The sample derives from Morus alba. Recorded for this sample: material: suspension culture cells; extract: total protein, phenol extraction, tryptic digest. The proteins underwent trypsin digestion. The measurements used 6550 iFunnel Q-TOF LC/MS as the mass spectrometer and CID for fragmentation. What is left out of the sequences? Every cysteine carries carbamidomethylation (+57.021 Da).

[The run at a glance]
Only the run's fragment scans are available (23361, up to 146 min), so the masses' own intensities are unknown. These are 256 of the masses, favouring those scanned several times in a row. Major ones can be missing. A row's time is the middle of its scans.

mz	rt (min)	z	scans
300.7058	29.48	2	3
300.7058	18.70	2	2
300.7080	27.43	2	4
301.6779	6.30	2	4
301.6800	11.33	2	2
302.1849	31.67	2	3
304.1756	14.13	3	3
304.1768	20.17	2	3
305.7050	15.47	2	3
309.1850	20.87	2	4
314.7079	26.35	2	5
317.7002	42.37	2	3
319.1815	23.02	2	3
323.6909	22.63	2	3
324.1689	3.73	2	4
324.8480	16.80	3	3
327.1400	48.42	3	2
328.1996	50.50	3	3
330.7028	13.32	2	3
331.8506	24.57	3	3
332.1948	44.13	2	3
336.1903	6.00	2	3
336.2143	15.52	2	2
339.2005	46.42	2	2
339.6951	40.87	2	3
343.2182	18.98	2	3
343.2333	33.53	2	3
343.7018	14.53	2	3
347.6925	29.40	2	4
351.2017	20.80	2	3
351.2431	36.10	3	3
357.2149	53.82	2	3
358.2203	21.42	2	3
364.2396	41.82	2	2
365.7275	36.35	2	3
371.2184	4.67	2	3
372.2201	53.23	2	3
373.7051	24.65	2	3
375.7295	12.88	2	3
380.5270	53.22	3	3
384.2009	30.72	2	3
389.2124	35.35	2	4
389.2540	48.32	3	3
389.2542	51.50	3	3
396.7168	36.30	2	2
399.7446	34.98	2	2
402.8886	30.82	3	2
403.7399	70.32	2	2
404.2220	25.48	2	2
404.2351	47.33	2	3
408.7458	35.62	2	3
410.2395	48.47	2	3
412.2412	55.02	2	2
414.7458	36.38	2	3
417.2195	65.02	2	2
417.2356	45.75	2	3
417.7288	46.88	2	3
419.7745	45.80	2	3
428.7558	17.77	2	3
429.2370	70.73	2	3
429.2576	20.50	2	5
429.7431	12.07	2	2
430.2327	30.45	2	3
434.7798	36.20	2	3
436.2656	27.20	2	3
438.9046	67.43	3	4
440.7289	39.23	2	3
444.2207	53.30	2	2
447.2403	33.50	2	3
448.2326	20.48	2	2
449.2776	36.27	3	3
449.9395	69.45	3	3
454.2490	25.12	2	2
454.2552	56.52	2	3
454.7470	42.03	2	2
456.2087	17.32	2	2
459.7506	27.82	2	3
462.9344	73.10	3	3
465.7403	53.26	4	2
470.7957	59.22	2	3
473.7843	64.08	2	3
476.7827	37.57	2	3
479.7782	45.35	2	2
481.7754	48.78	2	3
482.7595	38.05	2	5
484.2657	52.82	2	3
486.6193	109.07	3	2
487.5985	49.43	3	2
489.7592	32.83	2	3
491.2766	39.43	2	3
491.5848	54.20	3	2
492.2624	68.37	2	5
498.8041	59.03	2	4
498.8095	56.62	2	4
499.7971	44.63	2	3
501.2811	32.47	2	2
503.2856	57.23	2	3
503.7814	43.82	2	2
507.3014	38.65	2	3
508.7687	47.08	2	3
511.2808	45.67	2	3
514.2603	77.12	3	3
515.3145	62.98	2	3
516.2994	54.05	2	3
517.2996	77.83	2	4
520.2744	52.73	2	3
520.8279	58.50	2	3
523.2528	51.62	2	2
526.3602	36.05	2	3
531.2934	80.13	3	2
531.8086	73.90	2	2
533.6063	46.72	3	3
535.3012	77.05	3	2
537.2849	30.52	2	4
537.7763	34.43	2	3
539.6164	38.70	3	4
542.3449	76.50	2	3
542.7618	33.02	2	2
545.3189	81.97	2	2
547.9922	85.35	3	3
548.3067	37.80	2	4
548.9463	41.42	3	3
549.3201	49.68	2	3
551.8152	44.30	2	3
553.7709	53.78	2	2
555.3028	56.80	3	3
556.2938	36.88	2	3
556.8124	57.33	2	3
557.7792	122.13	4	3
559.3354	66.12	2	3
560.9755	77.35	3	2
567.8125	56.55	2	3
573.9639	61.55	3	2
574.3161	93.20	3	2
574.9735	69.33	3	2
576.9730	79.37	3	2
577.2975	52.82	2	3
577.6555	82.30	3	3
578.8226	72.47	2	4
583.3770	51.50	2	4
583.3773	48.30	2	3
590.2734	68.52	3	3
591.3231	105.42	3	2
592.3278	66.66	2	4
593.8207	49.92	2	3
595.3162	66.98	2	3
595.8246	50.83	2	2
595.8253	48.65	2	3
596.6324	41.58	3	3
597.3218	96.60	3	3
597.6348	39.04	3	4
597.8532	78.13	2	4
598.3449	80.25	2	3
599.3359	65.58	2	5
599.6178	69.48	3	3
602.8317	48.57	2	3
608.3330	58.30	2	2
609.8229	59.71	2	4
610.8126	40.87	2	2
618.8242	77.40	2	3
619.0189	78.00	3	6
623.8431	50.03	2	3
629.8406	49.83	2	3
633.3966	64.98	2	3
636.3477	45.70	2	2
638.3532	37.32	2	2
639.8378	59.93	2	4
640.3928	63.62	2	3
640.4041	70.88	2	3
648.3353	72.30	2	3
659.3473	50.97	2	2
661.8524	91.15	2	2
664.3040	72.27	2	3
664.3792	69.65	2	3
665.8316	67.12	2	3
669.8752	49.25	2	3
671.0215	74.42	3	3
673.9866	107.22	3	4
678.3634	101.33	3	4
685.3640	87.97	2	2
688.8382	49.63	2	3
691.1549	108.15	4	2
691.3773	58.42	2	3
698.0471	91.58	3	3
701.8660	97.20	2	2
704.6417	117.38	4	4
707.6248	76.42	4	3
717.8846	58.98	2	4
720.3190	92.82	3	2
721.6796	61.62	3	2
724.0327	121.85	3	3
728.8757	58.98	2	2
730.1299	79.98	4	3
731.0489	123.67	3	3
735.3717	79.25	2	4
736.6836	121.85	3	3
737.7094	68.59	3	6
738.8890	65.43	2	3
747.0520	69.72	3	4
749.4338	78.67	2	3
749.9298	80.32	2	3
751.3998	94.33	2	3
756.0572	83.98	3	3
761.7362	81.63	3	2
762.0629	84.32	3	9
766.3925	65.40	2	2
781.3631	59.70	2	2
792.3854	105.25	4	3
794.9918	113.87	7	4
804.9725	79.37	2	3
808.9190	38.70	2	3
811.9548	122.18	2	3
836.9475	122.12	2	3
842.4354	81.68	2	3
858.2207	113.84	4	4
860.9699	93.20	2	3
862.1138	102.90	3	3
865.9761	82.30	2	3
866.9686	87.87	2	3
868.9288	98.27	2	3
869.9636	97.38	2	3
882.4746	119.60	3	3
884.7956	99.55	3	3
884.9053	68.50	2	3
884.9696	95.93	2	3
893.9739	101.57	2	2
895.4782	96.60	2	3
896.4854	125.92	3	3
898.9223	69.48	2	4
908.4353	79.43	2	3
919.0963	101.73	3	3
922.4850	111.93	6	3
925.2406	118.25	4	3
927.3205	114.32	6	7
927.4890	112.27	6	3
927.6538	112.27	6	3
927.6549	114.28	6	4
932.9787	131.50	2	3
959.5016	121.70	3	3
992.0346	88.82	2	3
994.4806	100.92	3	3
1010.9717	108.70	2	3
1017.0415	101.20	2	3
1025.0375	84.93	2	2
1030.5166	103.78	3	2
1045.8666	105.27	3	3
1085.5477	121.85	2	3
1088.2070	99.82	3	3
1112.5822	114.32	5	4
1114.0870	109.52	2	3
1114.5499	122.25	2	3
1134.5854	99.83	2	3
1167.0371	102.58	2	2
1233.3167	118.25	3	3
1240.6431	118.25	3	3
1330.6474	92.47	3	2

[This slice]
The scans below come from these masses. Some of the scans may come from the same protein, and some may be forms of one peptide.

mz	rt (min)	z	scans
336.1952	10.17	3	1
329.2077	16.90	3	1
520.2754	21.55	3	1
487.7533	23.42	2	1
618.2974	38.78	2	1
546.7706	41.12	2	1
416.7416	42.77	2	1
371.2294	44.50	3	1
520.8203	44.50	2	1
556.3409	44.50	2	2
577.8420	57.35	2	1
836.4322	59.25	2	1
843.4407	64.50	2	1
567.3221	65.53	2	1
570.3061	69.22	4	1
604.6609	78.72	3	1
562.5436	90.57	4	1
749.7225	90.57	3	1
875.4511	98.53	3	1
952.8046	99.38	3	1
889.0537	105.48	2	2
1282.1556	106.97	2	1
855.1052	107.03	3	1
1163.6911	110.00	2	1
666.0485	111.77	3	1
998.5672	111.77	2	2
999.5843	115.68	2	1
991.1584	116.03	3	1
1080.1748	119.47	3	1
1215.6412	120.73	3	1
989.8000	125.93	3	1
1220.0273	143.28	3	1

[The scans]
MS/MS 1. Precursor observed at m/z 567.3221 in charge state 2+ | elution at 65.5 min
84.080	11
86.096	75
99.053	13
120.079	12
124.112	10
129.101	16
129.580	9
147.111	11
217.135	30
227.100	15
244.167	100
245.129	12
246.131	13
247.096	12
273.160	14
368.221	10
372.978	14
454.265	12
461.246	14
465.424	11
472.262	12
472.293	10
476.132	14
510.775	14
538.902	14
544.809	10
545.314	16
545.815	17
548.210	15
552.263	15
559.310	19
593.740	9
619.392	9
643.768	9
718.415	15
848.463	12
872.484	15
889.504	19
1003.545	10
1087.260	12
Hits:
* IMK[Carbamyl]VFLDPK (confidence 0.90)
Source protein: 40S ribosomal protein S7 (L484_019950, W9R7J6, Morus notabilis)
Assignments: 84.080 K-17 immonium, 86.096 L/I immonium, 120.079 F immonium, 129.101 y1-18, 147.111 y1, 217.135 a2, 244.167 y2, 245.129 b2, 454.265 y4-18, 510.775 y8^2+, 872.484 y7-17, 889.504 y7

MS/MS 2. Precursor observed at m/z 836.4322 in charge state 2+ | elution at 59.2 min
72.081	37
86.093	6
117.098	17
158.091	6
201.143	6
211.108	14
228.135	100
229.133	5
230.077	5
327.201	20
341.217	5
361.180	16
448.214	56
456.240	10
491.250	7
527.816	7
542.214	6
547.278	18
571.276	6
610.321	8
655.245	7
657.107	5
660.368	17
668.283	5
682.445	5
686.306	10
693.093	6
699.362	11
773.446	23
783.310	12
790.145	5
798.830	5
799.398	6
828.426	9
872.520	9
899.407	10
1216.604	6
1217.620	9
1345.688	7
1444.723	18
Hits:
* VQVEDDNVLLVSGER (confidence 0.99)
Source protein: SHSP domain-containing protein (L484_003777, W9QZZ7, Morus notabilis)
Assignments: 72.081 V immonium, 158.091 y1-17, 211.108 b2-17, 228.135 b2, 230.077 internal-DN, 327.201 b3, 361.180 y3, 448.214 y4, 456.240 b4, 547.278 y5, 571.276 b5, 660.368 y6, 668.283 b6-18, 686.306 b6, 773.446 y7, 783.310 b7-17, 872.520 y8, 899.407 b8, 1216.604 y11, 1444.723 y13

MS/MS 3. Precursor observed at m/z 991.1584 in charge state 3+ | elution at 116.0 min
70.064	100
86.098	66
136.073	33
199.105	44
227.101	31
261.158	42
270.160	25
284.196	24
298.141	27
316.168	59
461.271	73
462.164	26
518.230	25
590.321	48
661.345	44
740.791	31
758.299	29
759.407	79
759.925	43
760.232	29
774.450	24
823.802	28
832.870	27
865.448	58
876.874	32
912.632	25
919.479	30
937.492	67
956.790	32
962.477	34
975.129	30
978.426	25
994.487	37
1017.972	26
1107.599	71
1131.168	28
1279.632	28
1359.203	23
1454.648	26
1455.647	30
Hits: no confident match

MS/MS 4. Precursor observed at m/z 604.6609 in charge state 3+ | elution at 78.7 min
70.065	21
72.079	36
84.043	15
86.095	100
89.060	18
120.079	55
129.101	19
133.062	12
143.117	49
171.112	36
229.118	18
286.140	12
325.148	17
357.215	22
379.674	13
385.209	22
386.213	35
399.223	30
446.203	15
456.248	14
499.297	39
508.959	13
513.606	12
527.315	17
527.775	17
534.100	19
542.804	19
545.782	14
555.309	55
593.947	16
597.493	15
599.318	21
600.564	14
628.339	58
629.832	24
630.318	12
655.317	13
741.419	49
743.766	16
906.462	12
Hits:
* AVVEGVPANSFLEINPR (confidence 0.99)
Source protein: Putative aldo-keto reductase 1 (L484_024588, W9RQW4, Morus notabilis)
Assignments: 70.065 P immonium, 72.079 V immonium, 84.043 E-18 immonium, 86.095 L/I immonium, 120.079 F immonium, 143.117 a2, 171.112 b2, 229.118 internal-VE, 286.140 internal-VEG, 385.209 internal-VVEG, 386.213 y3, 399.223 b4, 456.248 b5, 499.297 y4, 527.315 a6, 555.309 b6, 628.339 y5, 630.318 internal-PANSFL, 741.419 y6, 906.462 b10-18

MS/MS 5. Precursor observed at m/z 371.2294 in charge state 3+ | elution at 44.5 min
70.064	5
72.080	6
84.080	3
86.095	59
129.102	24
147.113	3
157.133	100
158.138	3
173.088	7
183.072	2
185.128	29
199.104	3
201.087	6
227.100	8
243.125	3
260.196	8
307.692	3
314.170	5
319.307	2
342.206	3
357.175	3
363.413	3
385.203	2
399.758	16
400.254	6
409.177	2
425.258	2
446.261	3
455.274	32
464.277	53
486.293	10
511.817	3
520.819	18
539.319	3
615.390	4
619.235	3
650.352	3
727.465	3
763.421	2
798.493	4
Hits:
* ALEALKPELK (confidence 0.99)
Source protein: Malate dehydrogenase (L484_015952, W9QNR6, Morus notabilis)
Assignments: 70.064 P immonium, 84.080 K-17 immonium, 86.095 L/I immonium, 129.102 y1-18, 147.113 y1, 157.133 a2, 158.138 a2 iso1, 185.128 b2, 201.087 internal-EA, 227.100 internal-PE, 260.196 y2, 307.692 y5^2+, 314.170 b3, 385.203 b4, 399.758 y7^2+, 455.274 y8-18^2+, 464.277 y8^2+, 486.293 y4, 511.817 y9-18^2+, 520.819 y9^2+, 727.465 y6, 798.493 y7

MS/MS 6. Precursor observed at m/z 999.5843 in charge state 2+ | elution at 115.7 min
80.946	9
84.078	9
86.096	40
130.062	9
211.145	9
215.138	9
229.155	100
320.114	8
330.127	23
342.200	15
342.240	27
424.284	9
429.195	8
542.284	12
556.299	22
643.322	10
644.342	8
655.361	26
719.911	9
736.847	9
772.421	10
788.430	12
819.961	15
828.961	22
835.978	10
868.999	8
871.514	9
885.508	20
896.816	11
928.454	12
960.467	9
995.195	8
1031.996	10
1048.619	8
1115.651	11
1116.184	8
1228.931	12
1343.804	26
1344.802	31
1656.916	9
Hits:
* LIDVDVPVVGGHAGITILPL (confidence 0.90)
Source protein: Malate dehydrogenase (L484_015952, W9QNR6, Morus notabilis)
Assignments: 86.096 L/I immonium, 211.145 y2-18, 215.138 internal-IT, 229.155 y2, 330.127 internal-DVD, 342.200 b3, 342.240 y3, 429.195 internal-DVDV, 556.299 b5, 655.361 b6, 772.421 b16^2+, 819.961 b17-18^2+, 828.961 b17^2+, 885.508 b18^2+, 1048.619 y11, 1343.804 y14, 1344.802 y14 iso1, 1656.916 b17

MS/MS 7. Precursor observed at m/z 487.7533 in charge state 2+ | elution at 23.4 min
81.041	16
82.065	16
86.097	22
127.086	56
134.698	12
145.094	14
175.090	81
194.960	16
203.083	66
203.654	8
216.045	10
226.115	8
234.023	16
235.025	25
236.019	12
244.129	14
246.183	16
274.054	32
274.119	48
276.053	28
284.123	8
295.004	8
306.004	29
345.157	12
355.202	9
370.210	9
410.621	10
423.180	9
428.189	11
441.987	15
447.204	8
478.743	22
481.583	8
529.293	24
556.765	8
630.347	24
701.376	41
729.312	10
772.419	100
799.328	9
Hits:
* AMAATPADVK (confidence 0.99)
Source protein: SHSP domain-containing protein (L484_003777, W9QZZ7, Morus notabilis)
Assignments: 175.090 a2, 203.083 b2, 226.115 internal-AAT-18, 244.129 internal-AAT, 246.183 y2, 274.119 b3, 284.123 internal-PAD, 345.157 b4, 428.189 b5-18, 478.743 prec-18^2+, 529.293 y5, 630.347 y6, 701.376 y7, 729.312 b8, 772.419 y8

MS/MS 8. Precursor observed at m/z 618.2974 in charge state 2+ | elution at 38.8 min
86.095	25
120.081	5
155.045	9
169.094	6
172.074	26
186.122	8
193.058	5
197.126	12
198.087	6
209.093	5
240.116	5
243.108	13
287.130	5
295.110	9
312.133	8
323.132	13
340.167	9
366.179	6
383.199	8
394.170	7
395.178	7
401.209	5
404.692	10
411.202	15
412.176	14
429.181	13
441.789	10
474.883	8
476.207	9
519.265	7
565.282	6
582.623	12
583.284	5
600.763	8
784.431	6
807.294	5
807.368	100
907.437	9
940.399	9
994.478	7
Hits:
* GNASVPAMEMTK (confidence 0.90)
Source protein: 5-methyltetrahydropteroyltriglutamate--homocysteine S-methyltransferase (L484_009365, W9R640, Morus notabilis)
Assignments: 155.045 b2-17, 172.074 b2, 197.126 internal-VP, 243.108 b3, 312.133 b4-18, 395.178 y7-18^2+, 411.202 b5-18, 412.176 b5-17, 429.181 internal-PAME, 807.368 y7

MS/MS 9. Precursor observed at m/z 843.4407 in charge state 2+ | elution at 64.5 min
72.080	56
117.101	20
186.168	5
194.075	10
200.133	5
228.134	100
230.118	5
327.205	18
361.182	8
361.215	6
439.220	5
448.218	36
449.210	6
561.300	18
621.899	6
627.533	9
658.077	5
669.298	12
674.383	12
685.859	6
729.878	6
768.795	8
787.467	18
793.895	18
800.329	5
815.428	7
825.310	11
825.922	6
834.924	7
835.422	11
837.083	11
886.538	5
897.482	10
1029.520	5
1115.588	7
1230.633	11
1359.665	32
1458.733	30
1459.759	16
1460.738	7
Hits: not identified

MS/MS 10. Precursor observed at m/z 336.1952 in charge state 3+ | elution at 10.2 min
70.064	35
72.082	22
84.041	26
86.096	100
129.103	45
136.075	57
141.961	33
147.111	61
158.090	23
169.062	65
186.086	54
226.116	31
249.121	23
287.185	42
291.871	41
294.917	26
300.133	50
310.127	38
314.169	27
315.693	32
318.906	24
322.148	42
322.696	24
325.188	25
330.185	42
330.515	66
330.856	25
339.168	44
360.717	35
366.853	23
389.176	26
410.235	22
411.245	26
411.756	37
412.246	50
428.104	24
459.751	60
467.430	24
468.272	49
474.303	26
Hits:
* ANTFVAQKK (confidence 0.99)
Source protein: Malate dehydrogenase (L484_015952, W9QNR6, Morus notabilis)
Assignments: 72.082 V immonium, 147.111 y1, 158.090 a2, 169.062 b2-17, 186.086 b2, 287.185 y5^2+, 330.185 prec-18^3+, 330.515 prec-17^3+, 360.717 y6^2+, 411.245 y7^2+, 459.751 y8-17^2+, 468.272 y8^2+, 474.303 y4

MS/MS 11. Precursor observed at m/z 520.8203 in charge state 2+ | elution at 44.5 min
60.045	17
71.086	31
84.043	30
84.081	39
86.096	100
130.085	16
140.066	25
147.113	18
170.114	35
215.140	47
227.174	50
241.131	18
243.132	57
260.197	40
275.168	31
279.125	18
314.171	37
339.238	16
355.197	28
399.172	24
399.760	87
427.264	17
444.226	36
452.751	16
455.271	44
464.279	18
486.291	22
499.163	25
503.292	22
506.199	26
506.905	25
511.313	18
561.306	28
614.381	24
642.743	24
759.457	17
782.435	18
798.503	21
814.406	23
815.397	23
Against scan 5, this peptide measures about 71.04 Da lighter. Recurring here: scan 5's y1, y2, y4, y7, y7^2+ and y8^2+. Shifted by that mass: scan 5's b3 to 243.132 (b2 here), b4 to 314.171 (b3 here).
Hits:
* LEALKPELK (confidence 0.99)
Source protein: Malate dehydrogenase (L484_015952, W9QNR6, Morus notabilis)
Assignments: 84.081 K-17 immonium, 86.096 L/I immonium, 130.085 y1-17, 147.113 y1, 215.140 a2, 243.132 b2, 260.197 y2, 314.171 b3, 339.238 internal-LKP, 355.197 internal-KPE, 399.760 y7^2+, 455.271 y8-18^2+, 464.279 y8^2+, 486.291 y4, 614.381 y5, 798.503 y7

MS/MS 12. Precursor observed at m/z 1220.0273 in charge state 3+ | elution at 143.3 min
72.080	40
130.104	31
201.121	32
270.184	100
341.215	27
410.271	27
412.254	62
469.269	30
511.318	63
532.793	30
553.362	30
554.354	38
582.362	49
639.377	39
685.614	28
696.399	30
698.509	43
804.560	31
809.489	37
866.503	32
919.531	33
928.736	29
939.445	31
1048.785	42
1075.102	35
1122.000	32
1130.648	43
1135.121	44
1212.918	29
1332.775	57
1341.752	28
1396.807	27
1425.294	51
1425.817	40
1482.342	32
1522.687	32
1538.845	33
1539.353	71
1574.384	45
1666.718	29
Hits: no confident match

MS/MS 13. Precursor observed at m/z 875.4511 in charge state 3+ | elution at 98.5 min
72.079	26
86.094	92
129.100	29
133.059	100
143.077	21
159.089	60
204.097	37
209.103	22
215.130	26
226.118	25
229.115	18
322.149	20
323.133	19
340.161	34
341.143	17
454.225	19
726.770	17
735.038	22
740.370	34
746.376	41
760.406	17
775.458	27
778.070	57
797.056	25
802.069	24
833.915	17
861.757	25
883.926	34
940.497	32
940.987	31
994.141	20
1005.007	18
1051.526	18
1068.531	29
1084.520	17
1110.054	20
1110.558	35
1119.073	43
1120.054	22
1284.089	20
Hits: unassigned

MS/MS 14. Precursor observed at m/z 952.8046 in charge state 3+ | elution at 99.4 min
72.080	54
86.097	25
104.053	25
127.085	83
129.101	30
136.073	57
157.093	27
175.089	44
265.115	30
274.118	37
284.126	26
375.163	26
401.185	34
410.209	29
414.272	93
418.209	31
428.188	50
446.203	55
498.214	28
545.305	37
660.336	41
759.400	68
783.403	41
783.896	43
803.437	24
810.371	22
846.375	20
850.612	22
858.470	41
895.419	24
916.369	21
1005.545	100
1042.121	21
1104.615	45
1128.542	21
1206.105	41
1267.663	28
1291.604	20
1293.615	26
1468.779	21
Hits:
* AM[Oxidation]AATPADVK[Carbamyl]EFPNSYVFVVDMPGLK (confidence 0.40)
* none of these (confidence 0.60)
Source protein: SHSP domain-containing protein (L484_003777, W9QZZ7, Morus notabilis), if the peptide is right
Assignments: 72.080 V immonium, 86.097 L/I immonium, 104.053 M immonium, 129.101 y1-18, 136.073 Y immonium, 284.126 internal-PAD, 410.209 internal-YVF, 414.272 y4, 446.203 internal-FPNS, 545.305 y5, 660.336 y6, 759.400 y7, 783.403 y14^2+, 858.470 y8, 1005.545 y9, 1104.615 y10, 1267.663 y11, 1291.604 b12, 1468.779 y13

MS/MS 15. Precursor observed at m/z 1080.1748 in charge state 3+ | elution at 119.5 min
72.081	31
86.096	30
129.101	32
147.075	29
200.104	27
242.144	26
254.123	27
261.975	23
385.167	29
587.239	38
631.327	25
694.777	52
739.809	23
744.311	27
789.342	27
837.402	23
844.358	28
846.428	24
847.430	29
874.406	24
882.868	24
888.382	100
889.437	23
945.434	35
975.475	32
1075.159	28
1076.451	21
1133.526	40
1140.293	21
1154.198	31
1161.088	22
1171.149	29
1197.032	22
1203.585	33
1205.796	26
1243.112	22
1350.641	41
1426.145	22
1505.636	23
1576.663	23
Hits:
* [Formyl]-DKDAEPTEFEESVAQAIFDLENTNQELK (confidence 0.40)
* none of these (confidence 0.60)
Source protein: 40S ribosomal protein S7 (L484_019950, W9R7J6, Morus notabilis), if the peptide is right
Assignments: 72.081 V immonium, 86.096 L/I immonium, 129.101 y1-18, 200.104 internal-AQ, 587.239 b5, 694.777 b12-18^2+, 744.311 b13-18^2+, 844.358 b15-17^2+, 846.428 y7, 888.382 b16^2+, 975.475 y8, 1197.032 b21^2+, 1203.585 y10, 1350.641 y11, 1505.636 b13, 1576.663 b14

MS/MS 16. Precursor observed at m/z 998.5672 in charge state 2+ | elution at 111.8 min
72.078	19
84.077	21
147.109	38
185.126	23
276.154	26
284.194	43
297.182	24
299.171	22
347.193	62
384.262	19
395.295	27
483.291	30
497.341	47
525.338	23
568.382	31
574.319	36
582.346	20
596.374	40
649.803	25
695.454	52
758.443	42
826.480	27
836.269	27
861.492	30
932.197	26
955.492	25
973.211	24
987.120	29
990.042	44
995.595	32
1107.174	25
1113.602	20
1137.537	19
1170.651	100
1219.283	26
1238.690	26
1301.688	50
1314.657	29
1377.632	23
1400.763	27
Hits:
* IGLAGLAVMGQNLALNIAEK (confidence 0.90)
Source protein: 6-phosphogluconate dehydrogenase, decarboxylating (L484_012090, W9S0V2, Morus notabilis)
Assignments: 276.154 y2, 284.194 b3, 299.171 internal-NLA, 347.193 y3, 497.341 a6, 525.338 b6, 568.382 a7, 574.319 y5, 596.374 b7, 695.454 b8, 758.443 y7, 826.480 b9, 990.042 prec-17^2+, 1170.651 y11, 1238.690 b13, 1301.688 y12, 1400.763 y13

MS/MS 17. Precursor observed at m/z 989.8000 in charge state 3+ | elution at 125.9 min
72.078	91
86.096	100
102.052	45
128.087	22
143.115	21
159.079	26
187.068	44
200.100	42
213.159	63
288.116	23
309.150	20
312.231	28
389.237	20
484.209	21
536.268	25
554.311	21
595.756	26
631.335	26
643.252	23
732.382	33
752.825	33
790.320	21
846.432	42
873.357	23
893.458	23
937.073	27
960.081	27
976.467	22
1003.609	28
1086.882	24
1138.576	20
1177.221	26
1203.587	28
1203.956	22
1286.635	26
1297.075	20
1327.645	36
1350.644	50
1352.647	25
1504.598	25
Hits:
* DAEPTEFEESVAQAIFDLENTNQELK (confidence 0.90)
Source protein: 40S ribosomal protein S7 (L484_019950, W9R7J6, Morus notabilis)
Assignments: 72.078 V immonium, 86.096 L/I immonium, 159.079 a2, 187.068 b2, 200.100 internal-AQ, 288.116 a3, 389.237 y3, 536.268 y9-17^2+, 631.335 y5, 643.252 b6, 732.382 y6, 790.320 b7, 846.432 y7, 1203.587 y10, 1350.644 y11

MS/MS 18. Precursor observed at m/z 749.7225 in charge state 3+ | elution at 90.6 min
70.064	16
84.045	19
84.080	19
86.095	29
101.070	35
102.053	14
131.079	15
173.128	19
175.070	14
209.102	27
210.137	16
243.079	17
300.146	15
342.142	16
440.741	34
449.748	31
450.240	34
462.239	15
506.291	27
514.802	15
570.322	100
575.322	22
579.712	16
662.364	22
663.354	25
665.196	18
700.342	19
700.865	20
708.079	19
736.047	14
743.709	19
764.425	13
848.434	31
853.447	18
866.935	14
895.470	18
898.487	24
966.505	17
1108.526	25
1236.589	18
Hits:
* AHAVHPITALQMEWSLWTR (confidence 0.90)
Source protein: Putative aldo-keto reductase 1 (L484_024588, W9RQW4, Morus notabilis)
Assignments: 70.064 P immonium, 84.045 E-18 immonium, 86.095 L/I immonium, 101.070 Q immonium, 209.102 b2, 440.741 b9-18^2+, 449.748 b9^2+, 462.239 y3, 506.291 b10^2+, 570.322 b11^2+, 575.322 y4, 662.364 y5, 743.709 prec-18^3+, 848.434 y6, 898.487 b9, 1108.526 y8, 1236.589 y9

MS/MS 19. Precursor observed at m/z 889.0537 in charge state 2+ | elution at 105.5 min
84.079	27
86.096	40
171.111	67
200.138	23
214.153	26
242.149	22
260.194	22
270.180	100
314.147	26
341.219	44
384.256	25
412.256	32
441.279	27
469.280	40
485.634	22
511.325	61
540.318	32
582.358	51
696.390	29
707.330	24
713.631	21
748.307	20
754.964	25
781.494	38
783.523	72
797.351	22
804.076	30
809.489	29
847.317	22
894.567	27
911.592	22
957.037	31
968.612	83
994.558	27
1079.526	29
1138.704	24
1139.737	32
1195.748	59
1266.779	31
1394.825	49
Hits:
* VAVLGAAGGIGQPLSLLIK (confidence 0.99)
Source protein: Malate dehydrogenase (L484_015952, W9QNR6, Morus notabilis)
Assignments: 84.079 K-17 immonium, 86.096 L/I immonium, 171.111 b2, 242.149 internal-LGA, 260.194 y2, 270.180 b3, 341.219 internal-AVLG, 511.325 b6, 582.358 b7, 696.390 b9, 781.494 a10, 783.523 y7, 809.489 b10, 894.567 y8-17, 911.592 y8, 968.612 y9, 994.558 b12, 1138.704 y11, 1195.748 y12, 1266.779 y13, 1394.825 y15

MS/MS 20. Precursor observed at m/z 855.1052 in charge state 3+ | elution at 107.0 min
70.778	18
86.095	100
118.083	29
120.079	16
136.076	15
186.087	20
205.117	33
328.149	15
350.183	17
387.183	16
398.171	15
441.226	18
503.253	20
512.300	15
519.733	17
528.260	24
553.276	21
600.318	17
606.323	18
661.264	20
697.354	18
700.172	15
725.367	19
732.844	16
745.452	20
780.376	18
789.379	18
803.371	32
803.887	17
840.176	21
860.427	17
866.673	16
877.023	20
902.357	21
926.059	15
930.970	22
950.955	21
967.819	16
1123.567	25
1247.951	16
Hits:
* IRDGEWLYADTDGILISPTELSV (confidence 0.60)
* none of these (confidence 0.40)
Source protein: 4-hydroxy-4-methyl-2-oxoglutarate aldolase (L484_015139, W9SHH1, Morus notabilis), if the peptide is right
Assignments: 86.095 L/I immonium, 136.076 Y immonium, 205.117 y2, 328.149 internal-PTE, 553.276 b5-18, 803.371 b14^2+, 1123.567 b20^2+

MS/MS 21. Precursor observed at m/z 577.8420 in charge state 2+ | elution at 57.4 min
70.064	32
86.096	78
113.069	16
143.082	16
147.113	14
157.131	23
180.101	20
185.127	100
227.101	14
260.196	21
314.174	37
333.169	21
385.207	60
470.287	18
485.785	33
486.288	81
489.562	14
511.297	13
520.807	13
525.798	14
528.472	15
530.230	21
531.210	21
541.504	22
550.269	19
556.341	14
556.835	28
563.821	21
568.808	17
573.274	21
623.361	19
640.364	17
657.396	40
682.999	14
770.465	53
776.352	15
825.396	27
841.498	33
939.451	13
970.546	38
Relative to scan 5, this peptide measures about 43.00 Da heavier. The peaks in common include that scan's b2, b3, b4, y1, y2 and y4. Shifted by that mass, divided by the ion's charge: that scan's y6 to 770.465, y7 to 841.498, y8^2+ to 485.785.
Hits:
* ALEALK[Carbamyl]PELK (confidence 0.90)
Source protein: Malate dehydrogenase (L484_015952, W9QNR6, Morus notabilis)
Assignments: 70.064 P immonium, 86.096 L/I immonium, 147.113 y1, 157.131 a2, 185.127 b2, 227.101 internal-PE, 260.196 y2, 314.174 b3, 385.207 b4, 485.785 y8^2+, 486.288 y4, 640.364 y5-17, 657.396 y5, 770.465 y6, 841.498 y7, 970.546 y8

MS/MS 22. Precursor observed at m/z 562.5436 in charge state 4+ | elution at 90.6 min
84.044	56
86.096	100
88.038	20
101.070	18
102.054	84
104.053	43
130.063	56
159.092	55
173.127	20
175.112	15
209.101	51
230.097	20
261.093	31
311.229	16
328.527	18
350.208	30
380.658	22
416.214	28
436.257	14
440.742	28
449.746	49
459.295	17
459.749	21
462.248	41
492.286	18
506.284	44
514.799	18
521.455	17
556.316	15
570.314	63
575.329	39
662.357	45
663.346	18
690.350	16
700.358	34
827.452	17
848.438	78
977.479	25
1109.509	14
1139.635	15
The same neutral mass as scan 18, at another charge and at about the same time. Shared peaks include scan 18's b2, b9^2+, b10^2+, b11^2+, y3, y4, y5 and y6.
Hits:
* AHAVHPITALQMEWSLWTR (confidence 0.99)
Source protein: Putative aldo-keto reductase 1 (L484_024588, W9RQW4, Morus notabilis)
Assignments: 84.044 E-18 immonium, 86.096 L/I immonium, 101.070 Q immonium, 102.054 E immonium, 104.053 M immonium, 159.092 W immonium, 209.101 b2, 416.214 y6-17^2+, 440.742 b9-18^2+, 449.746 b9^2+, 462.248 y3, 506.284 b10^2+, 570.314 b11^2+, 575.329 y4, 662.357 y5, 700.358 b13^2+, 827.452 b8, 848.438 y6, 977.479 y7, 1139.635 b11

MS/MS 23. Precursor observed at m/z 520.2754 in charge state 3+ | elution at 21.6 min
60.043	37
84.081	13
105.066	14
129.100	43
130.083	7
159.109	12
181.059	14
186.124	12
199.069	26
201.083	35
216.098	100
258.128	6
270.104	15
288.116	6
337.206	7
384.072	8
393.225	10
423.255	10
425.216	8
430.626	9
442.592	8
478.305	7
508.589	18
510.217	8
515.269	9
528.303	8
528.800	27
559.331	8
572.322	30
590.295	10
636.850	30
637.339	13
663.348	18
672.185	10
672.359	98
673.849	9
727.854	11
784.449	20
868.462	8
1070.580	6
Hits:
* SQAESSGKPQVAIEK (confidence 0.90)
Source protein: Elongation factor Ts, mitochondrial (EFTS, W9S906, Morus notabilis)
Assignments: 60.043 a1, 84.081 K-17 immonium, 186.124 internal-GK, 199.069 b2-17, 216.098 b2, 270.104 b3-17, 288.116 internal-AES, 528.800 y10^2+, 572.322 y11^2+, 636.850 y12^2+, 663.348 y13-18^2+, 672.359 y13^2+, 784.449 y7

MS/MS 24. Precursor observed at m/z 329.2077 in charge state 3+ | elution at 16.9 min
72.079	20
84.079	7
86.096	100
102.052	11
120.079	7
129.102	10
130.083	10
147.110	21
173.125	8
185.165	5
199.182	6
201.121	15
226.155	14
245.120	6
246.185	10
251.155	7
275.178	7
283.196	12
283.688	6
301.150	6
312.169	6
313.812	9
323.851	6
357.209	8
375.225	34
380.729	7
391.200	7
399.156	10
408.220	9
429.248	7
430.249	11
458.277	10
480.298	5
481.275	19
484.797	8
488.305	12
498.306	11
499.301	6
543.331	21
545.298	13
Hits:
* KPK[Carbamyl]TIEVK (confidence 0.70)
* K[Carbamyl]PKTIEVK (confidence 0.20)
Source protein: SHSP domain-containing protein (L484_003777, W9QZZ7, Morus notabilis)
Assignments (top candidate): 72.079 V immonium, 86.096 L/I immonium, 129.102 y1-18, 147.110 y1, 226.155 b2, 246.185 y2, 357.209 y3-18, 375.225 y3, 380.729 y6^2+, 480.298 b4-18, 481.275 b4-17, 488.305 y4, 498.306 b4

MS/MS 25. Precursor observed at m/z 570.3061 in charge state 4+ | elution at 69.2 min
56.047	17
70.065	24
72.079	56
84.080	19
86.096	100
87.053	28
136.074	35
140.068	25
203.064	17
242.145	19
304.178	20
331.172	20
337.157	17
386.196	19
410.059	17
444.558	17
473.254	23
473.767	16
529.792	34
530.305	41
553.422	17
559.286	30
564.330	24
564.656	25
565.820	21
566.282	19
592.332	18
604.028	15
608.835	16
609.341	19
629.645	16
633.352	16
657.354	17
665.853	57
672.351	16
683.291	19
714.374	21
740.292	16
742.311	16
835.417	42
Hits:
* SDLKDLYINSAIQVDVSGGRK (confidence 0.90)
Source protein: 40S ribosomal protein S7 (L484_019950, W9R7J6, Morus notabilis)
Assignments: 72.079 V immonium, 84.080 K-17 immonium, 86.096 L/I immonium, 87.053 N immonium, 136.074 Y immonium, 203.064 b2, 473.254 y9^2+, 529.792 y10^2+, 566.282 b10-18^2+, 608.835 y12^2+, 609.341 y12^2+ iso1, 665.853 y13^2+, 672.351 b6, 835.417 b7

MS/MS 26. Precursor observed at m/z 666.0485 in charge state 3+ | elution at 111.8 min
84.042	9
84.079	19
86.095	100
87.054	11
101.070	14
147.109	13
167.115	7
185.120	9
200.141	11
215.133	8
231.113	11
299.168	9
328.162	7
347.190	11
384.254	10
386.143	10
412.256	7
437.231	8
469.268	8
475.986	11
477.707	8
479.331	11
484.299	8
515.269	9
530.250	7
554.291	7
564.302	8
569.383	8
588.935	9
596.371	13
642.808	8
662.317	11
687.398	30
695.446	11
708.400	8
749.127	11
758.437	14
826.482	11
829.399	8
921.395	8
The same neutral mass as scan 16, in a different charge state and at about the same time. Recurring here: that scan's b7, b8, b9, y3 and y7.
Hits:
* IGLAGLAVMGQNLALNIAEK (confidence 0.90)
Source protein: 6-phosphogluconate dehydrogenase, decarboxylating (L484_012090, W9S0V2, Morus notabilis)
Assignments: 84.079 K-17 immonium, 86.095 L/I immonium, 87.054 N immonium, 101.070 Q immonium, 299.168 internal-NLA, 347.190 y3, 412.256 b5, 596.371 b7, 687.398 y6, 695.446 b8, 758.437 y7, 826.482 b9

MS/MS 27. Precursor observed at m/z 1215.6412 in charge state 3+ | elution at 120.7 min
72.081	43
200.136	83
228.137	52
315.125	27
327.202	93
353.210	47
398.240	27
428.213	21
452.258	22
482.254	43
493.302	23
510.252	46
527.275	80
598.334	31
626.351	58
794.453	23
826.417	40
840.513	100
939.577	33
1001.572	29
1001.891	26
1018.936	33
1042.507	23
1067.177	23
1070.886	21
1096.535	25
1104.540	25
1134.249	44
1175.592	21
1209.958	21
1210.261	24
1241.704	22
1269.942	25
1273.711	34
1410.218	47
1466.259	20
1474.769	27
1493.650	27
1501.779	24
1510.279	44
Hits: no reliable match

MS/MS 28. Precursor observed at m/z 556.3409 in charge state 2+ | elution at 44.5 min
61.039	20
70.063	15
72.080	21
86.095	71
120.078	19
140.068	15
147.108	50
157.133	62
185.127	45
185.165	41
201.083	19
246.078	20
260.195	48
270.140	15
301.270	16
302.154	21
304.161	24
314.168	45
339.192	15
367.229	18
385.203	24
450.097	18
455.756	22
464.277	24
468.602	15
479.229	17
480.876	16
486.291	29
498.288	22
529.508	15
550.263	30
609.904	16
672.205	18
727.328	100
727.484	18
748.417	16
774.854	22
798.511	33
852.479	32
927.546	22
Same neutral mass as scan 5, at another charge and at about the same time. Recurring here: that scan's b2, b3, b4, y2, y4, y7 and y8^2+.
Hits:
* ALEALKPELK (confidence 0.99)
Source protein: Malate dehydrogenase (L484_015952, W9QNR6, Morus notabilis)
Assignments: 70.063 P immonium, 86.095 L/I immonium, 157.133 a2, 185.127 b2, 260.195 y2, 314.168 b3, 385.203 b4, 455.756 y8-17^2+, 464.277 y8^2+, 486.291 y4, 498.288 b5, 798.511 y7, 852.479 b8, 927.546 y8

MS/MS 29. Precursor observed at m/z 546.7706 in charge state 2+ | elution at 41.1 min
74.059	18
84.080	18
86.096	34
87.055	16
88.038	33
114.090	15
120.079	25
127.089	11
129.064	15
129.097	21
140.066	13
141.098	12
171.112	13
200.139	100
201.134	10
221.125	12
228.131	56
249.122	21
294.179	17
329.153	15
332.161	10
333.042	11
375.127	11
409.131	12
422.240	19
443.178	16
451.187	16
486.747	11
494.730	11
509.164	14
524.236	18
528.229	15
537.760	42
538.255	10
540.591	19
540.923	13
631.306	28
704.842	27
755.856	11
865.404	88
Hits:
* NLDDNVGAFK (confidence 0.90)
Source protein: Putative aldo-keto reductase 1 (L484_024588, W9RQW4, Morus notabilis)
Assignments: 84.080 K-17 immonium, 86.096 L/I immonium, 87.055 a1, 88.038 D immonium, 120.079 F immonium, 200.139 a2, 228.131 b2, 294.179 y2, 422.240 y4, 537.760 prec-18^2+, 538.255 prec-17^2+, 865.404 y8

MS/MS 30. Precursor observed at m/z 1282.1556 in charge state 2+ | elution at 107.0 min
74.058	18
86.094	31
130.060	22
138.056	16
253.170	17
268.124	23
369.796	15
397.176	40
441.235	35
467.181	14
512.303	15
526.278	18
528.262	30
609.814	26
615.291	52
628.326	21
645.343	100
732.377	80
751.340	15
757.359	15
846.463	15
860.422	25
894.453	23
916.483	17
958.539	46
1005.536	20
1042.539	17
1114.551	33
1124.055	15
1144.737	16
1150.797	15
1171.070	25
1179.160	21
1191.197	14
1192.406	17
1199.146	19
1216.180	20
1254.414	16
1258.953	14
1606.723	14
Hits:
* IRDGEWLYADTDGILISPTELSV (confidence 0.60)
* none of these (confidence 0.40)
Source protein: 4-hydroxy-4-methyl-2-oxoglutarate aldolase (L484_015139, W9SHH1, Morus notabilis), if the peptide is right
Assignments: 86.094 L/I immonium, 253.170 b2-17, 441.235 internal-PTEL, 528.262 internal-PTELS, 645.343 y6, 732.377 y7, 757.359 b6, 958.539 y9, 1114.551 b20-18^2+, 1171.070 b21-18^2+

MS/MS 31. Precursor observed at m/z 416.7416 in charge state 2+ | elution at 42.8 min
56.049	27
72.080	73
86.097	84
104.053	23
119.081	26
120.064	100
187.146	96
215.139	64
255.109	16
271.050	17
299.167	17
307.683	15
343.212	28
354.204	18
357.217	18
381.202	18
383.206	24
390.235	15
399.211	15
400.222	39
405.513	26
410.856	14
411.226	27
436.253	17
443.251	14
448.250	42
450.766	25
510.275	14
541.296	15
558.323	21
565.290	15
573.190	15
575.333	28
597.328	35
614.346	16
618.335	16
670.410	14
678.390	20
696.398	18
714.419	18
Hits:
* TIEVK[Carbamyl]VT (confidence 0.80)
* none of these (confidence 0.20)
Source protein: SHSP domain-containing protein (L484_003777, W9QZZ7, Morus notabilis), if the peptide is right
Assignments: 72.080 V immonium, 86.097 L/I immonium, 120.064 y1, 187.146 a2, 215.139 b2, 299.167 b5-17^2+, 307.683 b5^2+, 357.217 b6^2+, 390.235 y3, 400.222 internal-EVK[Carbamyl], 443.251 b4, 597.328 b5-17, 614.346 b5, 618.335 y5, 696.398 b6-17

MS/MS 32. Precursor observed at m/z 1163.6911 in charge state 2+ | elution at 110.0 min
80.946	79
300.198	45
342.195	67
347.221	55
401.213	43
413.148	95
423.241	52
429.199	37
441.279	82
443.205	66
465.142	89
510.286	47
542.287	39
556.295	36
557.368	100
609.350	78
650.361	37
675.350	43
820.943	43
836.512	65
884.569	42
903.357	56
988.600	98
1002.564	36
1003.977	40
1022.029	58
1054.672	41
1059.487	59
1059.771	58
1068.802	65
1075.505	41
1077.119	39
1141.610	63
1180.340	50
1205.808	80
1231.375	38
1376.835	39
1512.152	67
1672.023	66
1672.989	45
Relative to scan 6, the neutral mass is about 328.21 Da heavier. Shared peaks include scan 6's b5. Shifted by that mass: scan 6's y2 to 557.368 (y5 here), y11 to 1376.835 (y14 here), y14 to 1672.023 (y17 here).
Hits:
* LIDVDVPVVGGHAGITILPLLSK (confidence 0.90)
Source protein: Malate dehydrogenase (L484_015952, W9QNR6, Morus notabilis)
Assignments: 429.199 internal-DVDV, 441.279 b4, 556.295 b5, 557.368 y5, 836.512 y17^2+, 884.569 y8, 1054.672 y10, 1376.835 y14, 1672.023 y17

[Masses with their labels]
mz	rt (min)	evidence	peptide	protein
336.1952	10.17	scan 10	ANTFVAQKK	Malate dehydrogenase (W9QNR6)
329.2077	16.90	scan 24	KPK[Carbamyl]TIEVK (site uncertain)	SHSP domain-containing protein (W9QZZ7)
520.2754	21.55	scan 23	SQAESSGKPQVAIEK	EFTS
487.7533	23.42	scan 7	AMAATPADVK	SHSP domain-containing protein (W9QZZ7)
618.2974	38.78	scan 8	GNASVPAMEMTK	5-methyltetrahydropteroyltriglutamate--homocysteine S-methyltransferase (W9R640)
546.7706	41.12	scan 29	NLDDNVGAFK	Putative aldo-keto reductase 1 (W9RQW4)
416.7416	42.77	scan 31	TIEVK[Carbamyl]VT (uncertain)	SHSP domain-containing protein (W9QZZ7), if the peptide is right
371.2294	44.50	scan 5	ALEALKPELK	Malate dehydrogenase (W9QNR6)
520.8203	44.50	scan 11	LEALKPELK	Malate dehydrogenase (W9QNR6)
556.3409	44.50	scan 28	ALEALKPELK	Malate dehydrogenase (W9QNR6)
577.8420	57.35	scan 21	ALEALK[Carbamyl]PELK	Malate dehydrogenase (W9QNR6)
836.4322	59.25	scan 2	VQVEDDNVLLVSGER	SHSP domain-containing protein (W9QZZ7)
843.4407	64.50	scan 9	not assigned	-
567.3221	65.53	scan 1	IMK[Carbamyl]VFLDPK	40S ribosomal protein S7 (W9R7J6)
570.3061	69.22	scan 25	SDLKDLYINSAIQVDVSGGRK	40S ribosomal protein S7 (W9R7J6)
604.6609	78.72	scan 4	AVVEGVPANSFLEINPR	Putative aldo-keto reductase 1 (W9RQW4)
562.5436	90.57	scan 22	AHAVHPITALQMEWSLWTR	Putative aldo-keto reductase 1 (W9RQW4)
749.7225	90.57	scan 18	AHAVHPITALQMEWSLWTR	Putative aldo-keto reductase 1 (W9RQW4)
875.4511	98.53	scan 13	not assigned	-
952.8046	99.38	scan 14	AM[Oxidation]AATPADVK[Carbamyl]EFPNSYVFVVDMPGLK (only a guess)	SHSP domain-containing protein (W9QZZ7), if the peptide is right
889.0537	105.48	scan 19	VAVLGAAGGIGQPLSLLIK	Malate dehydrogenase (W9QNR6)
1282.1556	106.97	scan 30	IRDGEWLYADTDGILISPTELSV (uncertain)	4-hydroxy-4-methyl-2-oxoglutarate aldolase (W9SHH1), if the peptide is right
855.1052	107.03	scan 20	IRDGEWLYADTDGILISPTELSV (uncertain)	4-hydroxy-4-methyl-2-oxoglutarate aldolase (W9SHH1), if the peptide is right
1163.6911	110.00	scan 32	LIDVDVPVVGGHAGITILPLLSK	Malate dehydrogenase (W9QNR6)
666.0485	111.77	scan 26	IGLAGLAVMGQNLALNIAEK	6-phosphogluconate dehydrogenase, decarboxylating (W9S0V2)
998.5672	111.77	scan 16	IGLAGLAVMGQNLALNIAEK	6-phosphogluconate dehydrogenase, decarboxylating (W9S0V2)
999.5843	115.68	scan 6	LIDVDVPVVGGHAGITILPL	Malate dehydrogenase (W9QNR6)
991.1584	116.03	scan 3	not assigned	-
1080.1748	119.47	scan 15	[Formyl]-DKDAEPTEFEESVAQAIFDLENTNQELK (only a guess)	40S ribosomal protein S7 (W9R7J6), if the peptide is right
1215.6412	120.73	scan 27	not assigned	-
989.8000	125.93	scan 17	DAEPTEFEESVAQAIFDLENTNQELK	40S ribosomal protein S7 (W9R7J6)
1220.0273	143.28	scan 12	not assigned	-

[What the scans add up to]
- Scans 1, 17 and 25: 3 peptides of 40S ribosomal protein S7 (L484_019950, W9R7J6, Morus notabilis). These scans cover residues 13-59 and 150-158 of its 191 residues. Scan 15 may belong here too.
- Scans 2, 7 and 24: 3 peptides of SHSP domain-containing protein (L484_003777, W9QZZ7, Morus notabilis). These scans cover residues 46-55, 77-91 and 150-157 of its 159 residues. Scans 14 and 31 may belong here too.
- Scans 4, 18, 22 and 29: 3 peptides of Putative aldo-keto reductase 1 (L484_024588, W9RQW4, Morus notabilis). These scans cover residues 172-190, 222-238 and 291-300 of its 694 residues.
- Scans 5, 6, 10, 11, 19, 21, 28 and 32: 6 peptides of Malate dehydrogenase (L484_015952, W9QNR6, Morus notabilis). These scans cover residues 80-98, 230-238, 242-264 and 370-379 of its 396 residues.